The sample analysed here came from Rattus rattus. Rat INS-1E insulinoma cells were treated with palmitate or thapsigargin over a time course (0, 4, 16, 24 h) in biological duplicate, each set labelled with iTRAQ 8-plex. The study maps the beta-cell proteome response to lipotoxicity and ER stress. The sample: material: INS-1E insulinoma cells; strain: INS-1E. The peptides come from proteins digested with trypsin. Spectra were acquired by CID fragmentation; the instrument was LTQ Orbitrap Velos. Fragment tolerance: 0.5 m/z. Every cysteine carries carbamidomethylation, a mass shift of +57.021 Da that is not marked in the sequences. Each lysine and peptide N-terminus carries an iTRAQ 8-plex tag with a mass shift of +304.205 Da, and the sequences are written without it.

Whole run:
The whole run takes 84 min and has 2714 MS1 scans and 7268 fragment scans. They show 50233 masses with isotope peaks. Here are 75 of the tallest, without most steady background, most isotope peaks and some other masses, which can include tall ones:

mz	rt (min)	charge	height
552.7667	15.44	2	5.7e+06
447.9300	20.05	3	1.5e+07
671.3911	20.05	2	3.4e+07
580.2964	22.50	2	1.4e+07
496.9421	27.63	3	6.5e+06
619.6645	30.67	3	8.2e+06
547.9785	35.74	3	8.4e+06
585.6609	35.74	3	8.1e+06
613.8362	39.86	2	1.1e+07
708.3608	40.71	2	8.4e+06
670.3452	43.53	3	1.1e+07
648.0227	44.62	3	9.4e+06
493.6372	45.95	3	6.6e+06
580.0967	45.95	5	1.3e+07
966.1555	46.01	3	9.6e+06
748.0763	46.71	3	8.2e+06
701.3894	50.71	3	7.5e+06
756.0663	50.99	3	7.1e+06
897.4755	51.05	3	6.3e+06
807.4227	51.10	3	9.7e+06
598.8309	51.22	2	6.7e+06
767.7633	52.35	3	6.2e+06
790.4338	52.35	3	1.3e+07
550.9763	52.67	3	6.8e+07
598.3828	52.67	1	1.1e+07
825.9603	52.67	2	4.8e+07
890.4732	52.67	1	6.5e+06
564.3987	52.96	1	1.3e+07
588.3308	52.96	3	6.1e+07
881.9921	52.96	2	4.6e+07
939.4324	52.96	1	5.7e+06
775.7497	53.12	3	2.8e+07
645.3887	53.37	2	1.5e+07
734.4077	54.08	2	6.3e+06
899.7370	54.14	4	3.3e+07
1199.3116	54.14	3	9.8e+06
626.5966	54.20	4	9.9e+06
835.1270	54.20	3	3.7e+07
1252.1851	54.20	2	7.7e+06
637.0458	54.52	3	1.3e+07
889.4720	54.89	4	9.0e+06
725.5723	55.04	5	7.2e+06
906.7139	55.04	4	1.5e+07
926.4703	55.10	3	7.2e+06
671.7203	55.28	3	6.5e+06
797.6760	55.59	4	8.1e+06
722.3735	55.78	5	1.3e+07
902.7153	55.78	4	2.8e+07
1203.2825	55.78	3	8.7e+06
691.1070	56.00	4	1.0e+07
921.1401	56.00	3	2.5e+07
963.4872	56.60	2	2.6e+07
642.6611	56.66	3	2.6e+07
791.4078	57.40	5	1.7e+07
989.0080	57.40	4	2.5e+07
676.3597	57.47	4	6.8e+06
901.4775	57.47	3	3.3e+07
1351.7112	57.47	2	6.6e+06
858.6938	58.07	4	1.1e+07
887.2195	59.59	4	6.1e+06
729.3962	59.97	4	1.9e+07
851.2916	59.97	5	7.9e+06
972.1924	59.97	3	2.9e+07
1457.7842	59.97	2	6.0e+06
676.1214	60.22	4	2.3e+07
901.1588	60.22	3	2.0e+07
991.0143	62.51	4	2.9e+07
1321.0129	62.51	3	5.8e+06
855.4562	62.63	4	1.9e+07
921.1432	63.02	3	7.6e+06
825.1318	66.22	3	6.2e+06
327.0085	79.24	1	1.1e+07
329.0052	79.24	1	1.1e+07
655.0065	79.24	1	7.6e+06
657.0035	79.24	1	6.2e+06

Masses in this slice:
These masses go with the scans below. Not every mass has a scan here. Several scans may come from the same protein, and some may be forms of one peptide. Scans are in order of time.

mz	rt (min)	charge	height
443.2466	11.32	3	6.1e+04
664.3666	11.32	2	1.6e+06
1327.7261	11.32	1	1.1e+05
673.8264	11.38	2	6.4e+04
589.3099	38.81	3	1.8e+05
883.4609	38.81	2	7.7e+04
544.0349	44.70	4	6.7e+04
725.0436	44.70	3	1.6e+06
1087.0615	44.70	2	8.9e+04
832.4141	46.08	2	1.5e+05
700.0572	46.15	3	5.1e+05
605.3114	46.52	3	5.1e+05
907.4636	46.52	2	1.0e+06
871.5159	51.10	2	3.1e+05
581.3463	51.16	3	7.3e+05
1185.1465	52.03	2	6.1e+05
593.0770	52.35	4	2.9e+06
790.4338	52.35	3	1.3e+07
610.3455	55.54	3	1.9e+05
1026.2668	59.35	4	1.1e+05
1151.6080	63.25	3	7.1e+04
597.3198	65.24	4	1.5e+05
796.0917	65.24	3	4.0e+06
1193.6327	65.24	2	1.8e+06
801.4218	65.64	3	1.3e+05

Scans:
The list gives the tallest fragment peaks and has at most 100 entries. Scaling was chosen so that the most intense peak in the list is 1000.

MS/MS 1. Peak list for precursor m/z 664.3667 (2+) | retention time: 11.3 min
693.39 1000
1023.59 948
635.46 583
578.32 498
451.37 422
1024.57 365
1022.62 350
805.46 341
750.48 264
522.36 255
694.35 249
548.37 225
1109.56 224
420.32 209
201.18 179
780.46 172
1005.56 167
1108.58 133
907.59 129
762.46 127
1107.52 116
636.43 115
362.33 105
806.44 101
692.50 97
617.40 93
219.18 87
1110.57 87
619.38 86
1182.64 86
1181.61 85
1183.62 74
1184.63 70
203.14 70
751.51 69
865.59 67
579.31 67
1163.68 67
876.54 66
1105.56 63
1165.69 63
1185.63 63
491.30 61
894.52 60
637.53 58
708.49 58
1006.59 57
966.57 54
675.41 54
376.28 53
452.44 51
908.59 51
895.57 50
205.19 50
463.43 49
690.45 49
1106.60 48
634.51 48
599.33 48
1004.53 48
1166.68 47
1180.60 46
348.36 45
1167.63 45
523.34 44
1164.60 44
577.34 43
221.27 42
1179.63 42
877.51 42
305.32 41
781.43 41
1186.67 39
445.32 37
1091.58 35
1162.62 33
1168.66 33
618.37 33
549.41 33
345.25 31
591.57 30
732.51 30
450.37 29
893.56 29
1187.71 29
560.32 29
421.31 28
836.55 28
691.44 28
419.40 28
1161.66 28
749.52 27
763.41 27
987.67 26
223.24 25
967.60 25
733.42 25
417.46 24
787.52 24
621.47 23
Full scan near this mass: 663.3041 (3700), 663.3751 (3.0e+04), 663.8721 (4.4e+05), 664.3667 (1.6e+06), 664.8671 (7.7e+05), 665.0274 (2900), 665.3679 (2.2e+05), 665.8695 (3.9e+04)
Explained peaks: 451.37 y1, 548.37 y2, 635.46 y3, 750.48 y4, 865.59 y5, 966.57 y6, 362.33 b1, 463.43 b2, 578.32 b3, 693.39 b4, 780.46 b5, 877.51 b6, 617.40 y3-H2O, 732.51 y4-H2O, 445.32 b2-H2O, 560.32 b3-H2O, 675.41 b4-H2O, 762.46 b5-H2O, 452.44 y1 13C, 549.41 y2 13C, 579.31 b3 13C, 636.43 y3 13C, 694.35 b4 13C, 751.51 y4 13C, 763.41 b5-H2O 13C, 781.43 b5 13C, 967.60 y6 13C
Likeliest peptide: GTDDSPK, probability 99%

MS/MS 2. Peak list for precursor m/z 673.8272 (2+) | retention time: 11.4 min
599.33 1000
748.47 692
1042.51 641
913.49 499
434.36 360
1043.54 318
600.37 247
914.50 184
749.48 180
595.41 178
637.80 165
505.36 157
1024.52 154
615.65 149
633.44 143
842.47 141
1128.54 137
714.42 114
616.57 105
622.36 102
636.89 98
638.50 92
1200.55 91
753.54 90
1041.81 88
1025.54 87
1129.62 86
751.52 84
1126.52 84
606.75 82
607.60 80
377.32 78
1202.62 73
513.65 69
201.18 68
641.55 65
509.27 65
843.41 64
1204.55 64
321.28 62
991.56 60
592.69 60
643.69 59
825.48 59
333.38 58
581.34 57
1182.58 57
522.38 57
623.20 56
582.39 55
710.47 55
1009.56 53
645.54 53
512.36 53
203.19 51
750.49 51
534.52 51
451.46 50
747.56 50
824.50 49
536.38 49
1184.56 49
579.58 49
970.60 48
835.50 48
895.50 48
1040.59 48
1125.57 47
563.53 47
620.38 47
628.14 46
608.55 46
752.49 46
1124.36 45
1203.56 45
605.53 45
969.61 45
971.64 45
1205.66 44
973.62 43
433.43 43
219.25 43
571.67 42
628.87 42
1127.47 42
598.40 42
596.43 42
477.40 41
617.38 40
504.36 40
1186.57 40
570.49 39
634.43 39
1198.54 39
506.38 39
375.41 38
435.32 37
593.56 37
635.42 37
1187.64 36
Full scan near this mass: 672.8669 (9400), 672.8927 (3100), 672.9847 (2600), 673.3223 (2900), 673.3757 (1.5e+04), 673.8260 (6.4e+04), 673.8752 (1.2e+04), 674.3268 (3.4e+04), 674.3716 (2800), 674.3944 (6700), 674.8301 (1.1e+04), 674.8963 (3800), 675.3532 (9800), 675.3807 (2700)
Explained peaks: 512.36 y4, 599.33 y5, 714.42 y6, 842.47 y7, 913.49 y8, 434.36 b1, 505.36 b2, 633.44 b3, 748.47 b4, 835.50 b5, 1009.56 b7, 321.28 y2-NH3, 581.34 y5-H2O, 824.50 y7-H2O, 895.50 y8-H2O, 991.56 b7-H2O, 477.40 a2, 605.53 a3, 435.32 b1 13C, 506.38 b2 13C, 600.37 y5 13C, 634.43 b3 13C, 749.48 b4 13C, 843.41 y7 13C, 914.50 y8 13C
Likeliest peptide: EAQDSSSYR, probability 99%

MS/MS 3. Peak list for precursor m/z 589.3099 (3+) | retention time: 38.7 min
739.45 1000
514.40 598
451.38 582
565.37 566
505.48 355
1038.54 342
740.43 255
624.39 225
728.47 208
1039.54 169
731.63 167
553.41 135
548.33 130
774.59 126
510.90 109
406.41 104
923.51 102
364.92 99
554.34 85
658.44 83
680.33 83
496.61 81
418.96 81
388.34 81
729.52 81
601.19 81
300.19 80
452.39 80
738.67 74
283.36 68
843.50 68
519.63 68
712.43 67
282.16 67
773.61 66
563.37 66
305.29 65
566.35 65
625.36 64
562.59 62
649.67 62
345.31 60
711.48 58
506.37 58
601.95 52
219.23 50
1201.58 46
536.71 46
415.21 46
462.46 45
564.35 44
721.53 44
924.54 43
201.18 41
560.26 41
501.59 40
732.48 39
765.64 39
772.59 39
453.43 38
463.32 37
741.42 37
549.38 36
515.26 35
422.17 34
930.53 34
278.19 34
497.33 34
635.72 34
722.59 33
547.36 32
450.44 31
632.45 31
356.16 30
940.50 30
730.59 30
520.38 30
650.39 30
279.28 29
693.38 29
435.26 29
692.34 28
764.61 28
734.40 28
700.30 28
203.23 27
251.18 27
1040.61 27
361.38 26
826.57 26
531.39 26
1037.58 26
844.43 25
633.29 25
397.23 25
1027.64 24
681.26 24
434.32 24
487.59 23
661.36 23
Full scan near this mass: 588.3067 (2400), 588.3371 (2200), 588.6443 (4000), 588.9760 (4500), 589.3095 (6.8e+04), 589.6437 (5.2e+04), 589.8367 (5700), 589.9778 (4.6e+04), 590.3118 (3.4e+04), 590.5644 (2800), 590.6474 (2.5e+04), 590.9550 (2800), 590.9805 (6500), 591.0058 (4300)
Explained peaks: 451.38 y1, 565.37 y2, 728.47 y3, 364.92 y3 2+, 843.50 y4, 930.53 y5, 1027.64 y6, 514.40 y6 2+, 406.41 b1, 553.41 b2, 624.39 b3, 739.45 b4, 418.96 b5 2+, 923.51 b6, 1038.54 b7, 1201.58 b8, 601.19 b8 2+, 658.44 b9 2+, 434.32 y1-NH3, 547.36 y2-H2O, 548.33 y2-NH3, 505.48 y6-H2O 2+, 510.90 b7-H2O 2+, 452.39 y1 13C, 549.38 y2-NH3 13C, 566.35 y2 13C, 625.36 b3 13C, 729.52 y3 13C, 740.43 b4 13C, 844.43 y4 13C, 924.54 b6 13C, 1039.54 b7 13C
Likeliest peptide: TFADPSDYNK, probability 99%

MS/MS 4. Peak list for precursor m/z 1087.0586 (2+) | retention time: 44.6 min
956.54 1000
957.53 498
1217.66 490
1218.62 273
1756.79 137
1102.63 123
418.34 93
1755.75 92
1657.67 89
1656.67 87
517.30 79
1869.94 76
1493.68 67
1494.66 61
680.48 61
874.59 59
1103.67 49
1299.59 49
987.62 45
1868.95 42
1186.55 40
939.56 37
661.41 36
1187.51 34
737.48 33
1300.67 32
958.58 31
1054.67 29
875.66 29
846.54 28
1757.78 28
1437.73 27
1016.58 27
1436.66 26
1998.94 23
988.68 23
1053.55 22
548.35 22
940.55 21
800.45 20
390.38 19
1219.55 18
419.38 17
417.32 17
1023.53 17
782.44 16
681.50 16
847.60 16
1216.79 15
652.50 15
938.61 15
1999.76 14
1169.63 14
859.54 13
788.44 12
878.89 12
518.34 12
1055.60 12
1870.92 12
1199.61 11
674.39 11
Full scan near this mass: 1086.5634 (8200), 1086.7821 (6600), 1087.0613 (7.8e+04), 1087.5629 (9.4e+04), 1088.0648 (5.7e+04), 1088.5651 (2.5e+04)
Explained peaks: 417.32 y3, 674.39 y5, 788.44 y6, 956.54 y8, 1186.55 y10, 1299.59 y11, 1436.66 y12, 1493.68 y13, 1656.67 y14, 1755.75 y15, 418.34 b1, 517.30 b2, 680.48 b3, 737.48 b4, 874.59 b5, 987.62 b6, 1102.63 b7, 1217.66 b8, 1756.79 b13, 1869.94 b14, 1998.94 b15, 939.56 y8-NH3, 1053.55 y9-H2O, 1199.61 b8-H2O, 846.54 a5, 419.38 b1 13C, 518.34 b2 13C, 681.50 b3 13C, 875.66 b5 13C, 940.55 y8-NH3 13C, 957.53 y8 13C, 988.68 b6 13C, 1103.67 b7 13C, 1187.51 y10 13C, 1218.62 b8 13C, 1300.67 y11 13C, 1437.73 y12 13C, 1494.66 y13 13C, 1657.67 y14 13C, 1757.78 b13 13C, 1870.92 b14 13C, 1999.76 b15 13C
Likeliest peptide: IVYGHLDDPANQEIER, probability 99%

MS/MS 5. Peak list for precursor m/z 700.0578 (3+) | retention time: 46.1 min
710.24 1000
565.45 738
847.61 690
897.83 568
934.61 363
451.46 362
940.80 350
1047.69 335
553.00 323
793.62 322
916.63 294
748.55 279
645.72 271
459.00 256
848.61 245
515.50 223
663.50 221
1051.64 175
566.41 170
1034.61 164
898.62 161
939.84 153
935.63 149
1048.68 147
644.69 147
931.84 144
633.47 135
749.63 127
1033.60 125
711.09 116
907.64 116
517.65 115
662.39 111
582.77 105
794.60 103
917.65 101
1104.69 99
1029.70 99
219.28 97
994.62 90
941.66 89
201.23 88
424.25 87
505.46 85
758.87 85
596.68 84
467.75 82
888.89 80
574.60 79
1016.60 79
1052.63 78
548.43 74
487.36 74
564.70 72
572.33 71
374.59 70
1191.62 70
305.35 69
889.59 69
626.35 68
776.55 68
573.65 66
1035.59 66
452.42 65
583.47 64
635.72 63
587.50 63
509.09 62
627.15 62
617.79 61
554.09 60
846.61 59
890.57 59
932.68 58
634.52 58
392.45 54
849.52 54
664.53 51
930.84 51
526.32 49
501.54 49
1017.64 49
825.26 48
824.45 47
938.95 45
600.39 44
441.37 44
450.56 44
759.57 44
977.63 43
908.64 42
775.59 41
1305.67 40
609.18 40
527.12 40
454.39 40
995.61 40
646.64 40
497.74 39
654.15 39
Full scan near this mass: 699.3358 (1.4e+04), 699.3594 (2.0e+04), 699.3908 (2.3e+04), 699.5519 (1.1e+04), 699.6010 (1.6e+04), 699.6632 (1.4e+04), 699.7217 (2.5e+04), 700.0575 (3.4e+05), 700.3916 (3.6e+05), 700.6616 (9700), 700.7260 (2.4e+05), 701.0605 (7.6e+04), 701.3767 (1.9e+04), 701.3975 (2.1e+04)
Explained peaks: 451.46 y1, 565.45 y2, 793.62 y4, 907.64 y5, 454.39 y5 2+, 994.62 y6, 1051.64 y7, 526.32 y7 2+, 582.77 y8 2+, 626.35 y9 2+, 392.45 b1, 505.46 b2, 633.47 b3, 748.55 b4, 847.61 b5, 934.61 b6, 1047.69 b7, 1104.69 b8, 553.00 b8 2+, 596.68 b9 2+, 710.24 b11 2+, 548.43 y2-NH3, 662.39 y3-H2O, 663.50 y3-NH3, 775.59 y4-H2O, 776.55 y4-NH3, 889.59 y5-H2O, 977.63 y6-NH3, 1034.61 y7-NH3, 916.63 b6-H2O, 1029.70 b7-H2O, 515.50 b7-H2O 2+, 644.69 b10-H2O 2+, 452.42 y1 13C, 566.41 y2 13C, 634.52 b3 13C, 664.53 y3-NH3 13C, 749.63 b4 13C, 794.60 y4 13C, 848.61 b5 13C, 908.64 y5 13C, 917.65 b6-H2O 13C, 935.63 b6 13C, 995.61 y6 13C, 1035.59 y7-NH3 13C, 1048.68 b7 13C, 1052.63 y7 13C
Likeliest peptide: SLQDVSLGSNLDNK, probability 99%

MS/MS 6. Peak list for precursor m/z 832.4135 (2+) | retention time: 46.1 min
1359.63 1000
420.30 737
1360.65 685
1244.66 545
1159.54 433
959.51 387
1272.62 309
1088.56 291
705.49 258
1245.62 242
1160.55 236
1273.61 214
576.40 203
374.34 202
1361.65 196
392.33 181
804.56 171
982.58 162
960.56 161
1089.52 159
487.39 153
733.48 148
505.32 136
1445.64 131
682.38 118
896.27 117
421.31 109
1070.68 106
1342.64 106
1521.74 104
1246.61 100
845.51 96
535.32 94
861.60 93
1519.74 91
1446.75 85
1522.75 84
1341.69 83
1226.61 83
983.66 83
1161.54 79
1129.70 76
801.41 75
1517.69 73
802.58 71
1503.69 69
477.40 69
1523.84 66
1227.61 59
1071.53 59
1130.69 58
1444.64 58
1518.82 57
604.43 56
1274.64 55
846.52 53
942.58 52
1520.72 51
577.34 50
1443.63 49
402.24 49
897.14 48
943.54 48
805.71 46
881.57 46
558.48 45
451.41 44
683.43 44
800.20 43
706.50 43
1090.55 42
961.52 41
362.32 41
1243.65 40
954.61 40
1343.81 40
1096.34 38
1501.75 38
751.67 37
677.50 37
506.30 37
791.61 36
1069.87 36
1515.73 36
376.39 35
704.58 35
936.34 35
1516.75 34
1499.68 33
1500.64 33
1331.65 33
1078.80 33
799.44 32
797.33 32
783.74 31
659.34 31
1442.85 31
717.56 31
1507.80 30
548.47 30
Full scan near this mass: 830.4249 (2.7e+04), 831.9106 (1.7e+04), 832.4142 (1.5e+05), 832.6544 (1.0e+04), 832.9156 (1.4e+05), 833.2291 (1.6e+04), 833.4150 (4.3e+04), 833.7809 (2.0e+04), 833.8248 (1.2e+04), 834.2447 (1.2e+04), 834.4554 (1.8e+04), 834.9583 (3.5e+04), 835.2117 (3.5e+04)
Explained peaks: 420.30 y4, 535.32 y5, 682.38 y6, 845.51 y7, 959.51 y8, 1088.56 y9, 1159.54 y10, 1272.62 y11, 392.33 b1, 505.32 b2, 576.40 b3, 705.49 b4, 982.58 b6, 1129.70 b7, 1244.66 b8, 1331.65 b9, 402.24 y4-H2O, 487.39 b2-H2O, 558.48 b3-H2O, 801.41 b5-H2O, 1226.61 b8-H2O, 477.40 a2, 548.47 a3, 677.50 a4, 791.61 a5, 954.61 a6, 421.31 y4 13C, 506.30 b2 13C, 577.34 b3 13C, 683.43 y6 13C, 706.50 b4 13C, 846.52 y7 13C, 960.56 y8 13C, 983.66 b6 13C, 1089.52 y9 13C, 1130.69 b7 13C, 1160.55 y10 13C, 1245.62 b8 13C, 1273.61 y11 13C
Likeliest peptide: SLAENYFDSTGR, probability 99%

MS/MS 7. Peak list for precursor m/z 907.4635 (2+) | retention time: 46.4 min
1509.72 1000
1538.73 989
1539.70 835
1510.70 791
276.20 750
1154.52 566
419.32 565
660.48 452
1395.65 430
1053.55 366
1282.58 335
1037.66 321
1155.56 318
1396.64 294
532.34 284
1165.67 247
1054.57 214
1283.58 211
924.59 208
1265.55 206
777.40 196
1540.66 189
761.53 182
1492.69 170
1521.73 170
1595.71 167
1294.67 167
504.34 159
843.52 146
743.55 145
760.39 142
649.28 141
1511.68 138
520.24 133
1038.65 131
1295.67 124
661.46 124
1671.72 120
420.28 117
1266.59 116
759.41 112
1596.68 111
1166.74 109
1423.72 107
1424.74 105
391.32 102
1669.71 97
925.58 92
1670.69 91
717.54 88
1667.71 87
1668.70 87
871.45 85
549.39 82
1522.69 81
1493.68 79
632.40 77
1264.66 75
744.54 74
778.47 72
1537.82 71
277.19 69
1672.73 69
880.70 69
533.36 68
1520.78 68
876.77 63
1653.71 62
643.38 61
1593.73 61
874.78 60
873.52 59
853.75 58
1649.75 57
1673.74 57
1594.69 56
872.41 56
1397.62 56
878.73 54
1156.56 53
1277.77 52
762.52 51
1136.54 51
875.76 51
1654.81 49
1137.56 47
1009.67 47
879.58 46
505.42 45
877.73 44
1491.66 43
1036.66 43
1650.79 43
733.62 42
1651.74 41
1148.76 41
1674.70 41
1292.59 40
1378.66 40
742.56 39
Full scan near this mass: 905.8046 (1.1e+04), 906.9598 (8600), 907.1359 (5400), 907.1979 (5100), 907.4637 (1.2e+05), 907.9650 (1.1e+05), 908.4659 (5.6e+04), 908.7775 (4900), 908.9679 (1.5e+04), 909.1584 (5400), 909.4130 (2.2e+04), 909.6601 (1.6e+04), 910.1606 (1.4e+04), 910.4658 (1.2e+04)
Explained peaks: 276.20 y2, 520.24 y4, 649.28 y5, 777.40 y6, 1053.55 y8, 1154.52 y9, 1282.58 y10, 1395.65 y11, 419.32 b1, 532.34 b2, 660.48 b3, 761.53 b4, 924.59 b5, 1037.66 b6, 1165.67 b7, 1294.67 b8, 1423.72 b9, 1538.73 b10, 759.41 y6-H2O, 760.39 y6-NH3, 873.52 y7-NH3, 1136.54 y9-H2O, 1264.66 y10-H2O, 1265.55 y10-NH3, 1378.66 y11-NH3, 643.38 b3-NH3, 743.55 b4-H2O, 1148.76 b7-NH3, 1277.77 b8-NH3, 1520.78 b10-H2O, 1521.73 b10-NH3, 504.34 a2, 632.40 a3, 733.62 a4, 1009.67 a6, 391.32 a1 or y3, 420.28 b1 13C, 533.36 b2 13C, 661.46 b3 13C, 762.52 b4 13C, 778.47 y6 13C, 925.58 b5 13C, 1038.65 b6 13C, 1054.57 y8 13C, 1155.56 y9 13C, 1166.74 b7 13C, 1266.59 y10-NH3 13C, 1283.58 y10 13C, 1295.67 b8 13C, 1396.64 y11 13C, 1424.74 b9 13C, 1522.69 b10-NH3 13C, 1539.70 b10 13C
Likeliest peptide: NLQTYLQEEDTR, probability 99%

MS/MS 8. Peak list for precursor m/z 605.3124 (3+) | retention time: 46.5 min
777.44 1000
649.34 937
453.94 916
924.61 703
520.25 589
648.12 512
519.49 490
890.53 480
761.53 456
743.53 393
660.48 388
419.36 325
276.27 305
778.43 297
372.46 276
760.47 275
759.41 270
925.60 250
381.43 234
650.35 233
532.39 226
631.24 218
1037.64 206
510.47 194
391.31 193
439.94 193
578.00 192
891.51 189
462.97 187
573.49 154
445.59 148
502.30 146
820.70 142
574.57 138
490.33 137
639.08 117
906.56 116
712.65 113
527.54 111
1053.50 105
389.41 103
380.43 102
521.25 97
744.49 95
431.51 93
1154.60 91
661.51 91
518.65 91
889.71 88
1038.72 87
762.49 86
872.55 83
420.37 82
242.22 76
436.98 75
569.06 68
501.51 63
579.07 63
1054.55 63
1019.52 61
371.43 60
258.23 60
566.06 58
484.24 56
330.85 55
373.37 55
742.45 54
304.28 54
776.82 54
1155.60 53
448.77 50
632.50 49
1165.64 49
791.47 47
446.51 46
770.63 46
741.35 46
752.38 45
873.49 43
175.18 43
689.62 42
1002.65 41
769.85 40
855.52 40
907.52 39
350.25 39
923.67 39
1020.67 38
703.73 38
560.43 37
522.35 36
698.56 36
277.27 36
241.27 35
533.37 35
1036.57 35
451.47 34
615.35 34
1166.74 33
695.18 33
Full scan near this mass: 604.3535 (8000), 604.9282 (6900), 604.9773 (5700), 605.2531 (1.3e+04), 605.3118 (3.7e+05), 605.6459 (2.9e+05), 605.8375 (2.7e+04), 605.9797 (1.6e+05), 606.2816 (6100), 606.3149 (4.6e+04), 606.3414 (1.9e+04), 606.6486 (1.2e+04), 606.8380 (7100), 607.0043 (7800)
The same neutral mass as scan 7, at another charge and at about the same time. Shared peaks include scan 7's b6, b7, y2, y4, y5, y6, y8 and y9.
Explained peaks: 175.18 y1, 276.27 y2, 391.31 y3, 520.25 y4, 649.34 y5, 777.44 y6, 389.41 y6 2+, 890.53 y7, 1053.50 y8, 527.54 y8 2+, 1154.60 y9, 578.00 y9 2+, 698.56 y11 2+, 419.36 b1, 532.39 b2, 660.48 b3, 761.53 b4, 924.61 b5, 462.97 b5 2+, 1037.64 b6, 519.49 b6 2+, 1165.64 b7, 648.12 b8 2+, 712.65 b9 2+, 820.70 b11 2+, 258.23 y2-H2O, 502.30 y4-H2O, 759.41 y6-H2O, 380.43 y6-H2O 2+, 1036.57 y8-NH3, 743.53 b4-H2O, 906.56 b5-H2O, 510.47 b6-H2O 2+, 639.08 b8-H2O 2+, 632.50 a3, 420.37 b1 13C, 521.25 y4 13C, 533.37 b2 13C, 650.35 y5 13C, 661.51 b3 13C, 762.49 b4 13C, 778.43 y6 13C, 891.51 y7 13C, 925.60 b5 13C, 1038.72 b6 13C, 1054.55 y8 13C, 1155.60 y9 13C, 1166.74 b7 13C
Likeliest peptide: NLQTYLQEEDTR, probability 99%

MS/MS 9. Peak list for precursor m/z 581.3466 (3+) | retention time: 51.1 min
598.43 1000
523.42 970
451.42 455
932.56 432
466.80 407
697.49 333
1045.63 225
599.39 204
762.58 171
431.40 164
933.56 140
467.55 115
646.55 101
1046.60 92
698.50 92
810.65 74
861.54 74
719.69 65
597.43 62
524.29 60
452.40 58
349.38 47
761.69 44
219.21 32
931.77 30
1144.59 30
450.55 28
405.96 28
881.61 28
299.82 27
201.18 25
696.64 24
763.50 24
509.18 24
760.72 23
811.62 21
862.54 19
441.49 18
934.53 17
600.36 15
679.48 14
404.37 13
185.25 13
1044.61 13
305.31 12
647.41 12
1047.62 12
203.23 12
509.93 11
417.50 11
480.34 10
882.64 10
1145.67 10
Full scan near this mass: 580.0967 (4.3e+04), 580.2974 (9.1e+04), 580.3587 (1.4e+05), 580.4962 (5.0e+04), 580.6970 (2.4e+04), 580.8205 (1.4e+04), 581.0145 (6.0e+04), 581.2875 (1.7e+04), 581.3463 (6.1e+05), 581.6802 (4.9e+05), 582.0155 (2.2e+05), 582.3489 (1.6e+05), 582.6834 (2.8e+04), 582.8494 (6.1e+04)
Explained peaks: 451.42 y1, 598.43 y2, 299.82 y2 2+, 697.49 y3, 349.38 y3 2+, 810.65 y4, 405.96 y4 2+, 881.61 y5, 404.37 b1, 762.58 b4, 861.54 b5, 431.40 b5 2+, 932.56 b6, 466.80 b6 2+, 1045.63 b7, 523.42 b7 2+, 1144.59 b8, 646.55 b9 2+, 452.40 y1 13C, 599.39 y2 13C, 698.50 y3 13C, 763.50 b4 13C, 811.62 y4 13C, 862.54 b5 13C, 882.64 y5 13C, 933.56 b6 13C, 1046.60 b7 13C, 1145.67 b8 13C
Likeliest peptide: VDDQVAIVFK, probability 99%

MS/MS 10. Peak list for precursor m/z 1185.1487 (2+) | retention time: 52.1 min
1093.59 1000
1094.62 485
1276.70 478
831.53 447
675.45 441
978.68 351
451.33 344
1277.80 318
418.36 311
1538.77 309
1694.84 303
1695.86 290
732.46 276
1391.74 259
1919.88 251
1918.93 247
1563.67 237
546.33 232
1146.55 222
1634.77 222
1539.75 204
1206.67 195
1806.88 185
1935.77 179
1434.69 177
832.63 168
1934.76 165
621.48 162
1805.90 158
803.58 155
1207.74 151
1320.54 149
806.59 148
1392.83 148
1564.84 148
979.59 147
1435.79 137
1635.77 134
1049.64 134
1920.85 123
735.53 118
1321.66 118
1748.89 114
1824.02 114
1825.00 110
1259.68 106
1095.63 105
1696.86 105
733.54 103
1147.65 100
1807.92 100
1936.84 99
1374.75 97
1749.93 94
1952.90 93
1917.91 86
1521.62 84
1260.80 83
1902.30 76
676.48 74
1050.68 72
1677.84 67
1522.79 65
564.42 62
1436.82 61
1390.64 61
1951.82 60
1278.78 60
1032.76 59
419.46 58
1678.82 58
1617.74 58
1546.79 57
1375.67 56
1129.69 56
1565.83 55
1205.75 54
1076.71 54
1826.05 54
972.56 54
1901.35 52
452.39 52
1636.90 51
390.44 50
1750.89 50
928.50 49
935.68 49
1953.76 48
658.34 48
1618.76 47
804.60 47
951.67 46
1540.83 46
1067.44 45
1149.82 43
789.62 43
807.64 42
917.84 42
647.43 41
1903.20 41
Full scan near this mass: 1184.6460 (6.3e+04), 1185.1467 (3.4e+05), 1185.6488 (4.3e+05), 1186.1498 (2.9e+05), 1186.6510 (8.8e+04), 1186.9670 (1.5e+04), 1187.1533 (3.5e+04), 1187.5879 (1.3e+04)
Explained peaks: 451.33 y1, 564.42 y2, 621.48 y3, 735.53 y4, 806.59 y5, 935.68 y6, 1049.64 y7, 1276.70 y9, 1391.74 y10, 1538.77 y11, 1694.84 y13, 1824.02 y14, 418.36 b1, 546.33 b2, 675.45 b3, 732.46 b4, 831.53 b5, 978.68 b6, 1093.59 b7, 1206.67 b8, 1434.69 b10, 1563.67 b11, 1634.77 b12, 1748.89 b13, 1805.90 b14, 1918.93 b15, 789.62 y5-NH3, 1146.55 y8-NH3, 1259.68 y9-NH3, 1374.75 y10-NH3, 1677.84 y13-NH3, 658.34 b3-NH3, 1546.79 b11-NH3, 1617.74 b12-NH3, 390.44 a1, 647.43 a3, 803.58 a5, 419.46 b1 13C, 452.39 y1 13C, 676.48 b3 13C, 733.54 b4 13C, 807.64 y5 13C, 832.63 b5 13C, 979.59 b6 13C, 1050.68 y7 13C, 1094.62 b7 13C, 1147.65 y8-NH3 13C, 1207.74 b8 13C, 1260.80 y9-NH3 13C, 1277.80 y9 13C, 1375.67 y10-NH3 13C, 1392.83 y10 13C, 1435.79 b10 13C, 1539.75 y11 13C, 1564.84 b11 13C, 1618.76 b12-NH3 13C, 1635.77 b12 13C, 1678.82 y13-NH3 13C, 1695.86 y13 13C, 1749.93 b13 13C, 1825.00 y14 13C, 1919.88 b15 13C
Likeliest peptide: IQEGVFDINNEANGIK, probability 99%

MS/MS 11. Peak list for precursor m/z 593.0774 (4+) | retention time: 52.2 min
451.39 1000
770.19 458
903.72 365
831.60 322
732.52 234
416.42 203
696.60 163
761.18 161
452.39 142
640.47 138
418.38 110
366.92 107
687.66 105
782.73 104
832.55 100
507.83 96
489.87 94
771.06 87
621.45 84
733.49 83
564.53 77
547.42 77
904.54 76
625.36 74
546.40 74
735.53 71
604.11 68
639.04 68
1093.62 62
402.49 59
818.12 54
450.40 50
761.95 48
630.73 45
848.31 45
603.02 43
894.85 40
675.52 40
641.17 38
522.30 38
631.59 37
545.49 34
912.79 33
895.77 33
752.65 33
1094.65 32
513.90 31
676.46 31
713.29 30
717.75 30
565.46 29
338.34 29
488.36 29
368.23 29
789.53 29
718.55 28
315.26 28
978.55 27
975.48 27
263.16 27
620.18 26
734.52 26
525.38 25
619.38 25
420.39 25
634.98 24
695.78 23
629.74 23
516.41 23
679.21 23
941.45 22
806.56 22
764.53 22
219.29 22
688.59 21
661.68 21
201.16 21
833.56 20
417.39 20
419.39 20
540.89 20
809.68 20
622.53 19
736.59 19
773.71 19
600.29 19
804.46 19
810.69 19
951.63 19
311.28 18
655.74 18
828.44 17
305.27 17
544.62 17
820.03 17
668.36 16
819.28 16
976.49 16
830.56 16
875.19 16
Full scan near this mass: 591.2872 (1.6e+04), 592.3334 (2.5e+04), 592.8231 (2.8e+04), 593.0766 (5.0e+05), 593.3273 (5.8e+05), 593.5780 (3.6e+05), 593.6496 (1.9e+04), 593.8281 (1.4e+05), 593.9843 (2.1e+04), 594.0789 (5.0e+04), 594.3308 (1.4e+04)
Same neutral mass as scan 10, in a different charge state and at about the same time. Recurring here: scan 10's b5, b6, b7, y1, y2, y3, y4 and y5.
Explained peaks: 451.39 y1, 564.53 y2, 621.45 y3, 735.53 y4, 806.56 y5, 639.04 y9 2+, 696.60 y10 2+, 770.19 y11 2+, 418.38 b1, 546.40 b2, 675.52 b3, 732.52 b4, 366.92 b4 2+, 831.60 b5, 416.42 b5 2+, 978.55 b6, 489.87 b6 2+, 1093.62 b7, 782.73 b11 2+, 903.72 b14 2+, 789.53 y5-NH3, 687.66 y10-H2O 2+, 761.18 y11-H2O 2+, 419.39 b1 13C, 452.39 y1 13C, 565.46 y2 13C, 622.53 y3 13C, 733.49 b4 13C, 736.59 y4 13C, 832.55 b5 13C, 1094.65 b7 13C
Likeliest peptide: IQEGVFDINNEANGIK, probability 99%

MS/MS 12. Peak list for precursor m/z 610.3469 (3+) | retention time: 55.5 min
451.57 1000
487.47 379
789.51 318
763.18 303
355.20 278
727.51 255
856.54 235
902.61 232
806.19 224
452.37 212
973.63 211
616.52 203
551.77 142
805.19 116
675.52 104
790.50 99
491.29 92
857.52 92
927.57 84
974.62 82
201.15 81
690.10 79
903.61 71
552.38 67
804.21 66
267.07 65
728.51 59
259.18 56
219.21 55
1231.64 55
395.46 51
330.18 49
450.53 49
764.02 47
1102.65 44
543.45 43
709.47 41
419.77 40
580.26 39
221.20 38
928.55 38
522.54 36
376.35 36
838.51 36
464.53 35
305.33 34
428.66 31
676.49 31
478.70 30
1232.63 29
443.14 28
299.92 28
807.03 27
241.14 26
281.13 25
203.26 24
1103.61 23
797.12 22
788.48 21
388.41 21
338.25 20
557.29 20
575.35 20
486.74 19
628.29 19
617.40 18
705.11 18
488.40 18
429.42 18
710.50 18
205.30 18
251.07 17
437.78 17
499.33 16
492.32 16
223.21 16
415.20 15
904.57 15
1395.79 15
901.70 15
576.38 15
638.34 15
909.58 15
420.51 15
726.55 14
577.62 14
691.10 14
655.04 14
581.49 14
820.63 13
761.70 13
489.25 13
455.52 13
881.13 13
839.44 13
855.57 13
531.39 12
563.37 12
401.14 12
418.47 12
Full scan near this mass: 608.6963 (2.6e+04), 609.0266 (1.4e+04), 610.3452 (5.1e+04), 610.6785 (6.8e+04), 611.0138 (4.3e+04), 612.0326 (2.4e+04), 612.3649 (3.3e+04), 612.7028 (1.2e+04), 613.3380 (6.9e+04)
Explained peaks: 299.92 y2 2+, 727.51 y3, 856.54 y4, 927.57 y5, 464.53 y5 2+, 376.35 b1, 491.29 b2, 675.52 b4, 789.51 b5, 395.46 b5 2+, 902.61 b6, 973.63 b7, 487.47 b7 2+, 1102.65 b8, 551.77 b8 2+, 1231.64 b9, 616.52 b9 2+, 690.10 b10 2+, 709.47 y3-H2O, 838.51 y4-H2O, 451.57 y1 or b6 2+, 492.32 b2 13C, 676.49 b4 13C, 710.50 y3-H2O 13C, 728.51 y3 13C, 790.50 b5 13C, 839.44 y4-H2O 13C, 857.52 y4 13C, 903.61 b6 13C, 928.55 y5 13C, 974.62 b7 13C, 1103.61 b8 13C, 1232.63 b9 13C
Likeliest peptide: ADIANLAEEFK, probability 99%

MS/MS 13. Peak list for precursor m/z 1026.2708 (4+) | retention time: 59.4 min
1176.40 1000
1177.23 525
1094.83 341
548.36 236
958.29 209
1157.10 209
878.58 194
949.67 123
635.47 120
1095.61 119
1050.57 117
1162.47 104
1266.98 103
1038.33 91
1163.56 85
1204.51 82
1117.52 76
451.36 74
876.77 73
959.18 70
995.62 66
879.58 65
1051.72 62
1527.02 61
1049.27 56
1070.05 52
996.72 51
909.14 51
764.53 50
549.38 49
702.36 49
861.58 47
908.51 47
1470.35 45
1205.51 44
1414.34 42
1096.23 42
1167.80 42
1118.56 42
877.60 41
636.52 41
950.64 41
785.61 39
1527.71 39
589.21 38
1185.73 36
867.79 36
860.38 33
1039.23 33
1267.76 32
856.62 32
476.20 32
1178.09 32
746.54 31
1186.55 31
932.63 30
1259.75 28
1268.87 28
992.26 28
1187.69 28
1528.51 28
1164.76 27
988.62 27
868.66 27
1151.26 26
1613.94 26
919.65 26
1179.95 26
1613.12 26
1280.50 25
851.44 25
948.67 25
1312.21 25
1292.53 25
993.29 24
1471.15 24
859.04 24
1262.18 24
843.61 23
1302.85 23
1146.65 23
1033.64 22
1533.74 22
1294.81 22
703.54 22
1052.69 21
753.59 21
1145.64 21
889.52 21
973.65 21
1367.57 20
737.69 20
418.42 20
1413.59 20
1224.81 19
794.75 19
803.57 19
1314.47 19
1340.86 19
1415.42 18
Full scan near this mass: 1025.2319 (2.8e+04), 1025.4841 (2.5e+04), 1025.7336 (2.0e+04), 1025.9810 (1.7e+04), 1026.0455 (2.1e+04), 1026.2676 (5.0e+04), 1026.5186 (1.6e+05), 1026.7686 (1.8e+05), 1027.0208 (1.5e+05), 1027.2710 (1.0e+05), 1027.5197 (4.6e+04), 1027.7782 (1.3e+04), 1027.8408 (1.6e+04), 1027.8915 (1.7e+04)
Explained peaks: 451.36 y1, 548.36 y2, 635.47 y3, 764.53 y4, 878.58 y5, 1050.57 y7, 418.42 b1, 753.59 b4, 995.62 b6, 1038.33 b15 2+, 1176.40 b17 2+, 1470.35 b23 2+, 1145.64 y8-H2O, 949.67 y6 or y15-NH3 2+, 958.29 y15 2+ or b14 2+, 1094.83 y17 2+ or b16 2+, 549.38 y2 13C, 636.52 y3 13C, 879.58 y5 13C, 996.72 b6 13C, 1051.72 y7 13C
Likeliest peptide: IFTSLEPEHDLNDVCLYPSSGM[Oxidation]ILTANESPK, probability 99%

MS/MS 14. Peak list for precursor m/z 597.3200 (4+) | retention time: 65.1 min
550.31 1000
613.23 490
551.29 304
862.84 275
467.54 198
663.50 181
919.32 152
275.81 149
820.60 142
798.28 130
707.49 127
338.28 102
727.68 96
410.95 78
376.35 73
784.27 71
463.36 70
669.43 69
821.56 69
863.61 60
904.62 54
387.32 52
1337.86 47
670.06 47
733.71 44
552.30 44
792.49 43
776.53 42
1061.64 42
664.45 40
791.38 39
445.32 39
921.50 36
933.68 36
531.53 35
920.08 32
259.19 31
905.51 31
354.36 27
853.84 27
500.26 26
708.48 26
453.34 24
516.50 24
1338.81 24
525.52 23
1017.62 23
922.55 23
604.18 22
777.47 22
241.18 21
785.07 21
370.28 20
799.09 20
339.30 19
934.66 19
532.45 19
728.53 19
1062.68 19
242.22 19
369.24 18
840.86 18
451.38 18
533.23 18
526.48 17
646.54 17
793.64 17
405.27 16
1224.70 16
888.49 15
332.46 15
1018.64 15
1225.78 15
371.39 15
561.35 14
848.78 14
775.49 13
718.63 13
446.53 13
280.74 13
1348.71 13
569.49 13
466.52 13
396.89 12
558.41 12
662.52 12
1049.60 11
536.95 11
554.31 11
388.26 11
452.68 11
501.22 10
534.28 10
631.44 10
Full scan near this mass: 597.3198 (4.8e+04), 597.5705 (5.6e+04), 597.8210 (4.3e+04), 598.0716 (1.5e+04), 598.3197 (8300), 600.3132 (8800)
Explained peaks: 338.28 y2, 453.34 y3, 550.31 y4, 275.81 y4 2+, 792.49 y6, 921.50 y7, 1049.60 y8, 525.52 y8 2+, 727.68 y11 2+, 376.35 b1, 463.36 b2, 707.49 b4, 820.60 b5, 933.68 b6, 467.54 b6 2+, 1061.64 b7, 613.23 b8 2+, 1337.86 b9, 669.43 b9 2+, 733.71 b10 2+, 798.28 b11 2+, 862.84 b12 2+, 919.32 b13 2+, 445.32 b2-H2O, 663.50 y5 or y10 2+, 551.29 y4 13C, 708.48 b4 13C, 793.64 y6 13C, 821.56 b5 13C, 922.55 y7 13C, 934.66 b6 13C, 1062.68 b7 13C, 1338.81 b9 13C
Likeliest peptide: ASPFLLQYIQEEIPDYR, probability 99%

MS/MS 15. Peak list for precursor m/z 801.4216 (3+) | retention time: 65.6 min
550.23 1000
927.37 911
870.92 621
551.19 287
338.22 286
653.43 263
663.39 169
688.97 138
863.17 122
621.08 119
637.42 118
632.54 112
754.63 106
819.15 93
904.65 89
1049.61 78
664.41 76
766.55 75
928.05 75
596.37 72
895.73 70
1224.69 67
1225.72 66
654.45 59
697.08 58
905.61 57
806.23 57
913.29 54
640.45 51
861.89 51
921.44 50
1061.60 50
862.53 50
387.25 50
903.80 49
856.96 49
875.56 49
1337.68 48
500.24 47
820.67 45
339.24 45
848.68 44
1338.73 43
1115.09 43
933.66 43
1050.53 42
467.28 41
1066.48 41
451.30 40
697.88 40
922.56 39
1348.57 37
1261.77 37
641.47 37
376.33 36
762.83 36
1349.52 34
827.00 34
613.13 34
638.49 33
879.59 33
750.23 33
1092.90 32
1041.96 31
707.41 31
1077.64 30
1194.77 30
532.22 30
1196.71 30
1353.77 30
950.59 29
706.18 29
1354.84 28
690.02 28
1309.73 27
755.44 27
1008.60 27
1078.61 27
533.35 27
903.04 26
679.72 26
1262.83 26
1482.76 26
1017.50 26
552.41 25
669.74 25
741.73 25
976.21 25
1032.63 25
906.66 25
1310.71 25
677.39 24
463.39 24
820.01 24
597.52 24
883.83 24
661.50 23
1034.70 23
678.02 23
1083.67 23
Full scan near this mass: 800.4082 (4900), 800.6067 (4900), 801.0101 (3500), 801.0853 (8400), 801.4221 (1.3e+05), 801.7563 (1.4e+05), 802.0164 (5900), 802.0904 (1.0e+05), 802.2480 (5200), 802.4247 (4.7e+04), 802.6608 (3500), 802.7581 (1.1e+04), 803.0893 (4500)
Explained peaks: nothing assigned
Likeliest peptide: unassigned

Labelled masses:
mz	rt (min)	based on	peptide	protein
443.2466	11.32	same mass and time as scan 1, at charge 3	GTDDSPK	Tceal6
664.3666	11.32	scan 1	GTDDSPK	Tceal6
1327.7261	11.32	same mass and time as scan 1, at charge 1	GTDDSPK	Tceal6
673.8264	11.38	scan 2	EAQDSSSYR	Lasp1
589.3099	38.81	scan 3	TFADPSDYNK	Aco2
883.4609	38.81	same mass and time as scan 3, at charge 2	TFADPSDYNK	Aco2
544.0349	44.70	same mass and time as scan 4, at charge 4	IVYGHLDDPANQEIER	Aco2
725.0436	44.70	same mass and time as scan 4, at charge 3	IVYGHLDDPANQEIER	Aco2
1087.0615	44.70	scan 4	IVYGHLDDPANQEIER	Aco2
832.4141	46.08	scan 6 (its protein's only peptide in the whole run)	SLAENYFDSTGR	Lancl1 (rests on one peptide)
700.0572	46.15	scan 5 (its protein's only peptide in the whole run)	SLQDVSLGSNLDNK	Kif20b (rests on one peptide)
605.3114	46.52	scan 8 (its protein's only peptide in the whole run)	NLQTYLQEEDTR	Nipbl (rests on one peptide)
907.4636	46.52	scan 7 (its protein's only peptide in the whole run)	NLQTYLQEEDTR	Nipbl (rests on one peptide)
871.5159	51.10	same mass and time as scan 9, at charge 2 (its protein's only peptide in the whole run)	VDDQVAIVFK	Ptpa (rests on one peptide)
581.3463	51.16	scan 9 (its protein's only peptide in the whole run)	VDDQVAIVFK	Ptpa (rests on one peptide)
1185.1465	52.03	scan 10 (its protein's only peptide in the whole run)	IQEGVFDINNEANGIK	Rab2a (rests on one peptide)
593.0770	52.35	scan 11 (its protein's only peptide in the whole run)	IQEGVFDINNEANGIK	Rab2a (rests on one peptide)
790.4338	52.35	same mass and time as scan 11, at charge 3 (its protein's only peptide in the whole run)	IQEGVFDINNEANGIK	Rab2a (rests on one peptide)
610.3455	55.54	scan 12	ADIANLAEEFK	Aco2
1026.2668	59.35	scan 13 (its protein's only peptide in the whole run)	IFTSLEPEHDLNDVCLYPSSGM[Oxidation]ILTANESPK	Nol10 (rests on one peptide)
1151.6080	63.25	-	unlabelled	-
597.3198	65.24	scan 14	ASPFLLQYIQEEIPDYR	Prpsap2
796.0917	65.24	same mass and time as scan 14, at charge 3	ASPFLLQYIQEEIPDYR	Prpsap2
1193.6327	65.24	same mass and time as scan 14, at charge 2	ASPFLLQYIQEEIPDYR	Prpsap2
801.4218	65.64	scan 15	unlabelled	-

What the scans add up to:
- Scans 3, 4 and 12: 3 peptides of Aconitate hydratase, mitochondrial (Aco2, Q9ER34, Rattus norvegicus). These scans cover residues 69-84, 313-323 and 708-717 of its 780 residues.